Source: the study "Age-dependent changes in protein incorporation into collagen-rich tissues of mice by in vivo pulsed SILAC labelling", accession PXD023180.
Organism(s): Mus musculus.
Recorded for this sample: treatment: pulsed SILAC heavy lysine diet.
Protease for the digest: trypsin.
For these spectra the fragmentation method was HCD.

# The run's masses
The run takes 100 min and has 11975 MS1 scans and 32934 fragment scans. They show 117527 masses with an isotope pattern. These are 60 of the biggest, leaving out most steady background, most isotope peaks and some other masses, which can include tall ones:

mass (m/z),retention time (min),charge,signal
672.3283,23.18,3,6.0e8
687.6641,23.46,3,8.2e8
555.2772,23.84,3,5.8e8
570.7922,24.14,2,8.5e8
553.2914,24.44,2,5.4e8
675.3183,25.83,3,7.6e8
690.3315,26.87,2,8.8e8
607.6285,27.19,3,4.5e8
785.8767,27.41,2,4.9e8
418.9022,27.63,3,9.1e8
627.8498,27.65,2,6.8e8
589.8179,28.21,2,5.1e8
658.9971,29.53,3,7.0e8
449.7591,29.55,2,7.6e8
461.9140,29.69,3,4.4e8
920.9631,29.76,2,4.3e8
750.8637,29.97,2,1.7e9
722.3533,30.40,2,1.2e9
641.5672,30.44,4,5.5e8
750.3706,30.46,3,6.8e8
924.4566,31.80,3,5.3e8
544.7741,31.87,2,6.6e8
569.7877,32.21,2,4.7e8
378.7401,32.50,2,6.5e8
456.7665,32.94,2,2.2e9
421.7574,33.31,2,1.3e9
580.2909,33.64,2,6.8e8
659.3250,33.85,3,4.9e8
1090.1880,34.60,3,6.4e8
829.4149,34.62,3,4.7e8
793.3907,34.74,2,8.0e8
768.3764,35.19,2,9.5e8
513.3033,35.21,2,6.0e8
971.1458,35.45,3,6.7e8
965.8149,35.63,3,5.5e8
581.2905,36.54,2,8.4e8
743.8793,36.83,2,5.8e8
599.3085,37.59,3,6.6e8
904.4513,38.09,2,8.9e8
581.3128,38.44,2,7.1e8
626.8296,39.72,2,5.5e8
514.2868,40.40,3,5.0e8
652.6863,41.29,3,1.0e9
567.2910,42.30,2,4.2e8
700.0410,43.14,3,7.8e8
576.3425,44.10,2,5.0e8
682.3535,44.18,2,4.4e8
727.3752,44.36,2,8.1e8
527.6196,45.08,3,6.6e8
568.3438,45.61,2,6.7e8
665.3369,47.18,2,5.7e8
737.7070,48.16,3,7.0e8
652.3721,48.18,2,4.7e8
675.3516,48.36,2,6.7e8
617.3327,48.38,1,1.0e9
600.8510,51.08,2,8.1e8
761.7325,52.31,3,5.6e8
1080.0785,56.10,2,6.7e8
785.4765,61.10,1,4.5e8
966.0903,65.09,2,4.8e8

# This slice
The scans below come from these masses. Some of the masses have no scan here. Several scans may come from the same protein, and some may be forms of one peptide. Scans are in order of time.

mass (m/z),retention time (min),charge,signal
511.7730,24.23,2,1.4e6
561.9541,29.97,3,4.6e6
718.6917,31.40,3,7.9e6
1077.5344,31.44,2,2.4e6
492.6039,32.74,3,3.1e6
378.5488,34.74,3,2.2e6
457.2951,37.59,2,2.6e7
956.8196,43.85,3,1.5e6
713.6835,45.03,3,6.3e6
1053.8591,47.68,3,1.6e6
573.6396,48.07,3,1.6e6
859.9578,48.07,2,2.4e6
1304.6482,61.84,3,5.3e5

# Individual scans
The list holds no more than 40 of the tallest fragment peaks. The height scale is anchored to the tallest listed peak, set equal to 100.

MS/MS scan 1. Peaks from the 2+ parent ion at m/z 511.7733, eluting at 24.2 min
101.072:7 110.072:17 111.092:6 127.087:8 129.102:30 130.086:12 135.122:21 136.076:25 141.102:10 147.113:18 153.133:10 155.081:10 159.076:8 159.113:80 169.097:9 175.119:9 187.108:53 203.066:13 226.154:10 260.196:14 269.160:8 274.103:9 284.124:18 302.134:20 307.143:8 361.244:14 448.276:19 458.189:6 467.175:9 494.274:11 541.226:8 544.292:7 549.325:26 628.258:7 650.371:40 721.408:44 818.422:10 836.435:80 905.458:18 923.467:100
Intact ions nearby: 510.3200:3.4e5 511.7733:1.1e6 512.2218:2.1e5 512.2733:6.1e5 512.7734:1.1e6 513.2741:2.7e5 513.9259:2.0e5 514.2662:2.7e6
Sequence: VSDATTSTLK
How sure: near certain, 99%
From: Collagen alpha-1(XII) chain (Col12a1, Q60847)
Peaks accounted for: {"129.102": "y1-H2O", "130.086": "y1-NH3", "147.113": "y1", "159.113": "a2", "169.097": "b2-H2O", "187.108": "b2", "203.066": "int(SD)", "260.196": "y2", "274.103": "int(SDA)", "284.124": "b3-H2O", "302.134": "b3", "361.244": "y3", "448.276": "y4", "549.325": "y5", "650.371": "y6", "721.408": "y7", "818.422": "y8-H2O", "836.435": "y8", "905.458": "y9-H2O", "923.467": "y9"}

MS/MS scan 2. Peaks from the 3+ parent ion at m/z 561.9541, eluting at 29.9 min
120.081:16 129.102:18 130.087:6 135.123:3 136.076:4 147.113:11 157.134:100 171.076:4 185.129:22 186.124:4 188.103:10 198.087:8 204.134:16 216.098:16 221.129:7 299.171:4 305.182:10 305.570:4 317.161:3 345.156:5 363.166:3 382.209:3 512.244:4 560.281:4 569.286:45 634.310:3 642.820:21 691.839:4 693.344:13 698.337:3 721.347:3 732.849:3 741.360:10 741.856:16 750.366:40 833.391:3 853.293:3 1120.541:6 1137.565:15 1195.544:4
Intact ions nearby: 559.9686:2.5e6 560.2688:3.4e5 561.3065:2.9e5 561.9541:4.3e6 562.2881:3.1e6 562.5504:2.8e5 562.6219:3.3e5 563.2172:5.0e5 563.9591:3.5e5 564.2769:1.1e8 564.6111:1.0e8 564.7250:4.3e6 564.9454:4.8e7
Sequence: AINTFPYRGGSTNTGK
How sure: near certain, 99%
From: Collagen alpha-1(XII) chain (Col12a1, Q60847)
Peaks accounted for: {"120.081": "Imm-F", "129.102": "y1-H2O", "130.087": "y1-NH3", "136.076": "Imm-Y", "147.113": "y1", "157.134": "a2", "185.129": "b2", "186.124": "y2-H2O", "188.103": "int(NT-CO)", "198.087": "int(NT-H2O)", "204.134": "y2", "216.098": "int(NT)", "299.171": "b3", "305.182": "y3", "345.156": "int(NTF-H2O)", "363.166": "int(NTF)", "382.209": "b4-H2O", "512.244": "y10-NH3^2", "560.281": "y11-H2O^2", "569.286": "y11^2", "634.310": "y12-NH3^2", "642.820": "y12^2", "693.344": "y13^2", "721.347": "y8", "741.360": "y14-H2O^2", "741.856": "y14-NH3^2", "750.366": "y14^2", "1120.541": "y11-NH3", "1137.565": "y11"}

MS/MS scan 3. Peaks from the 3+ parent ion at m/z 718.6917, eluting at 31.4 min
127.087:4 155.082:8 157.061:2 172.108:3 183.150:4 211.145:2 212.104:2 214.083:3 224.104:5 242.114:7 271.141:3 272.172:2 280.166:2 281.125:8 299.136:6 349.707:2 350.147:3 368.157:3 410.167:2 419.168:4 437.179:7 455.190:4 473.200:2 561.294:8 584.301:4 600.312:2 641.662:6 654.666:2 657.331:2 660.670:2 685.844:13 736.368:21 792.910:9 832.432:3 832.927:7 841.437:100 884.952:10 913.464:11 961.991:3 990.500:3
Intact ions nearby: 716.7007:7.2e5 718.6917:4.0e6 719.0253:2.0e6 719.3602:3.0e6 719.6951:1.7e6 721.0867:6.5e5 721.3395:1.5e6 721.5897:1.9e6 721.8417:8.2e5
Sequence: SSGPGSPLTGNAATEEVRGNPR
How sure: near certain, 99%
From: Collagen alpha-1(XII) chain (Col12a1, Q60847)
Peaks accounted for: {"127.087": "int(GP-CO)", "155.082": "int(GP)", "157.061": "b2-H2O", "183.150": "int(PL-CO)", "211.145": "int(PL)", "212.104": "int(NP)", "214.083": "b3-H2O", "224.104": "int(SGP-H2O)", "242.114": "int(SGP)", "272.172": "y2", "299.136": "int(SGPG)", "349.707": "y6^2", "368.157": "b5-H2O", "455.190": "b6-H2O", "473.200": "b6", "600.312": "y11^2", "641.662": "y19^3", "657.331": "y12^2", "660.670": "y20^3", "685.844": "y13^2", "736.368": "y14^2", "792.910": "y15^2", "832.432": "y16-H2O^2", "832.927": "y16-NH3^2", "841.437": "y16^2", "884.952": "y17^2", "913.464": "y18^2", "961.991": "y19^2", "990.500": "y20^2"}

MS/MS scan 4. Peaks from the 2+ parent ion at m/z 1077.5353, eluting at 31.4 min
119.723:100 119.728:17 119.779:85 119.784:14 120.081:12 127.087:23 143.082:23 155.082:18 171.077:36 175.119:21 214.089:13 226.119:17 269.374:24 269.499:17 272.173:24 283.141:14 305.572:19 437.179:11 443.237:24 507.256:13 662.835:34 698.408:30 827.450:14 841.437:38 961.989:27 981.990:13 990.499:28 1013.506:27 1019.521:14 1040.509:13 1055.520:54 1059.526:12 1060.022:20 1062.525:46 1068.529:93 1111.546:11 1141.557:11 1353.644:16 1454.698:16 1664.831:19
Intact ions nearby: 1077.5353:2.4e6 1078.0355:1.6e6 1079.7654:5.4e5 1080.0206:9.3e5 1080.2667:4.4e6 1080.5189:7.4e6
The same neutral mass as scan 3, at another charge and at about the same time. Recurring here: scan 3's y2, y16^2, y19^2 and y20^2.
Sequence: SSGPGSPLTGNAATEEVRGNPR
How sure: very likely, 90%
From: Collagen alpha-1(XII) chain (Col12a1, Q60847)
Peaks accounted for: {"175.119": "y1", "272.173": "y2", "443.237": "y4", "698.408": "y6", "827.450": "y7", "841.437": "y16^2", "961.989": "y19^2", "981.990": "y20-NH3^2", "990.499": "y20^2", "1040.509": "y9-NH3", "1068.529": "p-H2O^2", "1111.546": "y10-NH3", "1353.644": "y13-NH3", "1454.698": "y14-NH3", "1664.831": "y16-NH3"}

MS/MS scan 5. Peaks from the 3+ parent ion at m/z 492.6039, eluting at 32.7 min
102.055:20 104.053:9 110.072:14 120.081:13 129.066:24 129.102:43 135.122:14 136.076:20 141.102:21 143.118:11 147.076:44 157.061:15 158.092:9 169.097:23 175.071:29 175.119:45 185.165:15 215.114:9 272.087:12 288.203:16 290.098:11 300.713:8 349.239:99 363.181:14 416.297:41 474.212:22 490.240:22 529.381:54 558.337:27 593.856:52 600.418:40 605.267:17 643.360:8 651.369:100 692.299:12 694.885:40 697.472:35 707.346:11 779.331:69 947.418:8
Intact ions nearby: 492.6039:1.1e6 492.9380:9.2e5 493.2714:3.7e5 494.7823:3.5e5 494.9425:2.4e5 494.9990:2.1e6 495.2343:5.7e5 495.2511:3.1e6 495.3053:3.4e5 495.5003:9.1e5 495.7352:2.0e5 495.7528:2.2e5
Sequence: SSDAFRDPAIKLR
How sure: near certain, 99%
From: Collagen alpha-1(XII) chain (Col12a1, Q60847)
Peaks accounted for: {"120.081": "Imm-F", "141.102": "int(PA-CO)", "147.076": "a2", "157.061": "b2-H2O", "158.092": "y1-NH3", "169.097": "int(PA)", "175.071": "b2", "175.119": "y1", "272.087": "b3-H2O", "288.203": "y2", "290.098": "b3", "300.713": "y5^2", "349.239": "y6^2", "416.297": "y3", "474.212": "b9^2", "490.240": "int(DAFR)", "529.381": "y4", "558.337": "y9^2", "593.856": "y10^2", "600.418": "y5", "651.369": "y11^2", "694.885": "y12^2", "697.472": "y6", "779.331": "b7", "947.418": "b9"}

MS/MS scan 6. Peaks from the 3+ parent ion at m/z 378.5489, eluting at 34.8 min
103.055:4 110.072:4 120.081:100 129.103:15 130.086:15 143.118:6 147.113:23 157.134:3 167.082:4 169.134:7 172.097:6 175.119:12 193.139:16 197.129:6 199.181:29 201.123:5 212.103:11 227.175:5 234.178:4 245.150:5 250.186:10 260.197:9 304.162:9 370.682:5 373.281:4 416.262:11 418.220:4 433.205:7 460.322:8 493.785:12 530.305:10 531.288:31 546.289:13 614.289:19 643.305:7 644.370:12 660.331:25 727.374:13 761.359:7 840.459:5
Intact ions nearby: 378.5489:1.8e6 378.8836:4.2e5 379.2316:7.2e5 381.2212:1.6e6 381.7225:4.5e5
Sequence: FNRVEDIIK
How sure: near certain, 99%
From: Collagen alpha-1(XII) chain (Col12a1, Q60847)
Peaks accounted for: {"120.081": "Imm-F", "129.103": "y1-H2O", "130.086": "y1-NH3", "147.113": "y1", "260.197": "y2", "373.281": "y3", "418.220": "b3", "493.785": "y8^2", "761.359": "b6"}

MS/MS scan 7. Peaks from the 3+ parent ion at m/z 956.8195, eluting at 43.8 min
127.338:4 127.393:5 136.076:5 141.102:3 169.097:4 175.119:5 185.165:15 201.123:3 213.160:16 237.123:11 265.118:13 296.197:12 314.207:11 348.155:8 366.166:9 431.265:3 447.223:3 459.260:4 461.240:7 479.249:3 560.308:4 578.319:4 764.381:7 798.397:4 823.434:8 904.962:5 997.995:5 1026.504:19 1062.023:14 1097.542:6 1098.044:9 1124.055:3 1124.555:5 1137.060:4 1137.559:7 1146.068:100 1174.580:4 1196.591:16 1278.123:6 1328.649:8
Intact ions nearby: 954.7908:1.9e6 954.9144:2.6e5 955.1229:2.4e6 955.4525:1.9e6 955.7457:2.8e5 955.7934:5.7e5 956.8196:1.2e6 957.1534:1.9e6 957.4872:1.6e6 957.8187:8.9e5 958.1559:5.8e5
Sequence: LVTYTPAAGGETQEVTVRGDTTTTMLR
How sure: very likely, 90%
From: Collagen alpha-1(XII) chain (Col12a1, Q60847)
Peaks accounted for: {"136.076": "Imm-Y", "141.102": "int(PA-CO)", "169.097": "int(PA)", "175.119": "y1", "185.165": "a2", "201.123": "int(VT)", "213.160": "b2", "237.123": "int(TY-CO)", "265.118": "int(TY)", "296.197": "b3-H2O", "314.207": "b3", "348.155": "int(TYT-H2O)", "366.166": "int(TYT)", "459.260": "b4-H2O", "560.308": "b5-H2O", "578.319": "b5", "823.434": "y7", "904.962": "y16^2", "997.995": "y18^2", "1026.504": "y19^2", "1062.023": "y20^2", "1097.542": "y21^2", "1098.044": "y21^2 M+1", "1124.555": "b22^2", "1137.060": "y22-H2O^2", "1137.559": "y22-NH3^2", "1146.068": "y22^2", "1196.591": "y23^2", "1278.123": "y24^2", "1328.649": "y25^2"}

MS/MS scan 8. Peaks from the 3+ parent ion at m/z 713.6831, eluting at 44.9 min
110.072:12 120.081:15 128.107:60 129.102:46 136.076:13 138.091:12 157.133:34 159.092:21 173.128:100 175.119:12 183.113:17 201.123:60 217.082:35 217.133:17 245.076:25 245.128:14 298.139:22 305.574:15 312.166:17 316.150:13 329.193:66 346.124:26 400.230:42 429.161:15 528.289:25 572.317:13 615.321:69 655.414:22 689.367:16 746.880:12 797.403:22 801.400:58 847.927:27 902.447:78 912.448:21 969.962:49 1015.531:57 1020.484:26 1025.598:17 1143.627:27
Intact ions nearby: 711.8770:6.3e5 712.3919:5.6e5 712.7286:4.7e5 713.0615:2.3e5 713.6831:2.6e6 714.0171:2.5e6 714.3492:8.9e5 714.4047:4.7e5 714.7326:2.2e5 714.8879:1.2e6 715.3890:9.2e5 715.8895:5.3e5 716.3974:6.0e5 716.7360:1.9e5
Sequence: VTDETTDSFKLTWSQAPGR
How sure: near certain, 99%
From: Collagen alpha-1(XII) chain (Col12a1, Q60847)
Peaks accounted for: {"120.081": "Imm-F", "159.092": "Imm-W", "173.128": "a2", "175.119": "y1", "183.113": "b2-H2O", "201.123": "b2", "217.082": "int(TD)", "245.076": "int(DE)", "298.139": "b3-H2O", "312.166": "y3-NH3", "316.150": "b3", "329.193": "y3", "346.124": "int(TDE)", "400.230": "y4", "528.289": "y5", "572.317": "y10^2", "615.321": "y6", "689.367": "y12^2", "746.880": "y13^2", "797.403": "y14^2", "801.400": "y7", "847.927": "y15^2", "902.447": "y8", "912.448": "y16^2", "969.962": "y17^2", "1015.531": "y9", "1020.484": "y18^2", "1143.627": "y10"}

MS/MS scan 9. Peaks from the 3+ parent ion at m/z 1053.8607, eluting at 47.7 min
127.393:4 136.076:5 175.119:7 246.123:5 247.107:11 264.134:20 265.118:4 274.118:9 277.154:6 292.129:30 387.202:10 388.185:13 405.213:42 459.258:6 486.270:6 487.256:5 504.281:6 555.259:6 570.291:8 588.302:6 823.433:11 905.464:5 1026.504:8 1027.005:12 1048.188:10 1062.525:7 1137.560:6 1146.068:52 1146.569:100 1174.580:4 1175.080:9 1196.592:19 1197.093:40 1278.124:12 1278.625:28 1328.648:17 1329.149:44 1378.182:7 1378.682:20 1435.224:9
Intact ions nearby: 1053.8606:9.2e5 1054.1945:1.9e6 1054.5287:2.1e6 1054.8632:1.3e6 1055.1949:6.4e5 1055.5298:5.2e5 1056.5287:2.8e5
Against scan 7, this peptide measures about 291.12 Da heavier. Recurring here: scan 7's y1, y7, y19^2, y22^2, y23^2, y24^2 and y25^2. Shifted by that mass: that scan's b2 to 504.281 (b4 here).
Sequence: QYLVTYTPAAGGETQEVTVRGDTTTTMLR
How sure: very likely, 90%
From: Collagen alpha-1(XII) chain (Col12a1, Q60847)
Peaks accounted for: {"136.076": "Imm-Y", "175.119": "y1", "247.107": "int(TY-H2O)", "264.134": "a2", "265.118": "int(TY)", "274.118": "b2-H2O", "277.154": "int(YL)", "292.129": "b2", "387.202": "b3-H2O", "388.185": "b3-NH3", "405.213": "b3", "486.270": "b4-H2O", "487.256": "b4-NH3", "504.281": "b4", "588.302": "b5-NH3", "823.433": "y7", "1026.504": "y19^2", "1027.005": "y19^2 M+1", "1048.188": "p-NH3^3", "1137.560": "y22-NH3^2", "1146.068": "y22^2", "1146.569": "y22^2 M+1", "1196.592": "y23^2", "1197.093": "y23^2 M+1", "1278.124": "y24^2", "1278.625": "y24^2 M+1", "1328.648": "y25^2", "1329.149": "y25^2 M+1", "1378.182": "y26^2", "1378.682": "y26^2 M+1"}

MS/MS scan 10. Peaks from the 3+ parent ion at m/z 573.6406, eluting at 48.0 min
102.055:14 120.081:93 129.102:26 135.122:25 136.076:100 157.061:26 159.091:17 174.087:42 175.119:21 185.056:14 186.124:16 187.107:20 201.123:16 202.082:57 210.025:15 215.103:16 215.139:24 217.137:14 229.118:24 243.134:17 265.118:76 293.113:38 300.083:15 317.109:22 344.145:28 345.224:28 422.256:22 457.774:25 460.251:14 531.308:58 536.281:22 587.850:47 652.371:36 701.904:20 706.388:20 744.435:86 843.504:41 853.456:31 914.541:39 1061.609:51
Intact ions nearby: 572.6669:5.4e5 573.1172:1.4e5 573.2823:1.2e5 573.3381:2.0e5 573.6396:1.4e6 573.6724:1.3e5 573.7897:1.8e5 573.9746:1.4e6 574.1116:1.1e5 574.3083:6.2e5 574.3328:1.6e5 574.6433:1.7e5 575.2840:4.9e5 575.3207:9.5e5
Sequence: NSDVEIFAVGVKDAVR
How sure: near certain, 99%
From: Collagen alpha-1(XII) chain (Col12a1, Q60847)
Peaks accounted for: {"102.055": "Imm-E", "120.081": "Imm-F", "174.087": "a2", "175.119": "y1", "185.056": "b2-NH3", "187.107": "int(DV-CO)", "201.123": "int(VE-CO)", "202.082": "b2", "215.103": "int(DV)", "215.139": "int(EI-CO)", "229.118": "int(VE)", "243.134": "int(EI)", "300.083": "b3-NH3", "317.109": "b3", "344.145": "int(DVE)", "345.224": "y3", "422.256": "y8^2", "457.774": "y9^2", "460.251": "y4", "531.308": "y10^2", "587.850": "y11^2", "652.371": "y12^2", "701.904": "y13^2", "744.435": "y7", "843.504": "y8", "914.541": "y9", "1061.609": "y10"}

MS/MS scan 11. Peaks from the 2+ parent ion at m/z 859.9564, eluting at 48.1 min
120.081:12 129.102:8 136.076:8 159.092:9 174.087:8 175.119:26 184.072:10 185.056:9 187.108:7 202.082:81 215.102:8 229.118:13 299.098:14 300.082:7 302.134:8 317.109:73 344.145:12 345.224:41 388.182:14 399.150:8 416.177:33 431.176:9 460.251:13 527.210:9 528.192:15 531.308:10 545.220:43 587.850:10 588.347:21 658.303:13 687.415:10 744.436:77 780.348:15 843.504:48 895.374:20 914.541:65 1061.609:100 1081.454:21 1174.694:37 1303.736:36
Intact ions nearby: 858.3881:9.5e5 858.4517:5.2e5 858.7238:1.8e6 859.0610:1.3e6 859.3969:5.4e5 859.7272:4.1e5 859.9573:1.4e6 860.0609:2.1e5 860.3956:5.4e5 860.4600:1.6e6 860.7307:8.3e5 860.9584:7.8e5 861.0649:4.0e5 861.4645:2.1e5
Same neutral mass as scan 10, in a different charge state and at about the same time. Recurring here: scan 10's y3, y4, y7, y8, y9, y10, y10^2 and y11^2.
Sequence: NSDVEIFAVGVKDAVR
How sure: near certain, 99%
From: Collagen alpha-1(XII) chain (Col12a1, Q60847)
Peaks accounted for: {"120.081": "Imm-F", "174.087": "a2", "175.119": "y1", "184.072": "b2-H2O", "185.056": "b2-NH3", "187.108": "int(DV-CO)", "202.082": "b2", "215.102": "int(DV)", "229.118": "int(VE)", "299.098": "b3-H2O", "300.082": "b3-NH3", "302.134": "int(SDV)", "317.109": "b3", "344.145": "int(DVE)", "345.224": "y3", "388.182": "a4", "399.150": "b4-NH3", "416.177": "b4", "431.176": "int(SDVE)", "460.251": "y4", "527.210": "b5-H2O", "528.192": "b5-NH3", "531.308": "y10^2", "545.220": "b5", "587.850": "y11^2", "588.347": "y5", "658.303": "b6", "687.415": "y6", "744.436": "y7", "843.504": "y8", "914.541": "y9", "1061.609": "y10", "1174.694": "y11", "1303.736": "y12"}

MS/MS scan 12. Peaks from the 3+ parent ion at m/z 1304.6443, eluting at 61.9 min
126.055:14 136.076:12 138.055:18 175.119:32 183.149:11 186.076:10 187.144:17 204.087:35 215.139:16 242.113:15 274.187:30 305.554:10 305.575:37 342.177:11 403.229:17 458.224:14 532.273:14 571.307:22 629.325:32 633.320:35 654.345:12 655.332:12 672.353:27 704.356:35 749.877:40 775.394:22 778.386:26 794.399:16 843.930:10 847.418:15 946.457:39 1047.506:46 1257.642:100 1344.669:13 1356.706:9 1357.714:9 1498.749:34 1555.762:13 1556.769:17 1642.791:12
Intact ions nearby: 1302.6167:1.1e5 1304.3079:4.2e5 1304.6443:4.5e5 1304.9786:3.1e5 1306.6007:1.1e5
Sequence: TLENLTPDTKYEISVIAEYSSGPGSPLTGNAATEEVR as its M+2 isotope
How sure: near certain, 99%
From: Collagen alpha-1(XII) chain (Col12a1, Q60847)
Peaks accounted for: {"136.076": "Imm-Y", "175.119": "y1", "187.144": "a2", "215.139": "b2", "242.113": "int(SGP)", "274.187": "y2", "403.229": "y3", "458.224": "b4", "532.273": "y4", "571.307": "b5", "629.325": "y12^2", "633.320": "y5", "654.345": "b6-H2O", "655.332": "b6-NH3", "672.353": "b6", "704.356": "y6", "749.877": "y15^2", "775.394": "y7", "778.386": "y16^2", "794.399": "b14-H2O^2", "843.930": "b15-H2O^2", "946.457": "y9", "1047.506": "y10", "1257.642": "y12", "1344.669": "y13", "1498.749": "y15", "1555.762": "y16", "1556.769": "y16 M+1", "1642.791": "y17"}

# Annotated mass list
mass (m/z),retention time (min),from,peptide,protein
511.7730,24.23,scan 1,VSDATTSTLK,Col12a1
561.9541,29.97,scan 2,AINTFPYRGGSTNTGK,Col12a1
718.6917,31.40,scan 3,SSGPGSPLTGNAATEEVRGNPR,Col12a1
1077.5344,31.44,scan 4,SSGPGSPLTGNAATEEVRGNPR,Col12a1
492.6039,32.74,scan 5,SSDAFRDPAIKLR,Col12a1
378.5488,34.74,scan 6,FNRVEDIIK,Col12a1
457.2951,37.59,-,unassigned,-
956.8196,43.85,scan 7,LVTYTPAAGGETQEVTVRGDTTTTMLR,Col12a1
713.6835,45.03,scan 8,VTDETTDSFKLTWSQAPGR,Col12a1
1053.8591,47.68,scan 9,QYLVTYTPAAGGETQEVTVRGDTTTTMLR,Col12a1
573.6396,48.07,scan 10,NSDVEIFAVGVKDAVR,Col12a1
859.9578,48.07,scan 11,NSDVEIFAVGVKDAVR,Col12a1
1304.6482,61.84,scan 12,TLENLTPDTKYEISVIAEYSSGPGSPLTGNAATEEVR as its M+2 isotope,Col12a1

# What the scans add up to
- Scans 1, 2, 3, 4, 5, 6, 7, 8, 9, 10, 11 and 12: 10 peptides of Collagen alpha-1(XII) chain (Col12a1, Q60847). These scans cover residues 497-521, 553-581, 731-749, 778-818, 822-831 and 843-871 of its 3120 residues.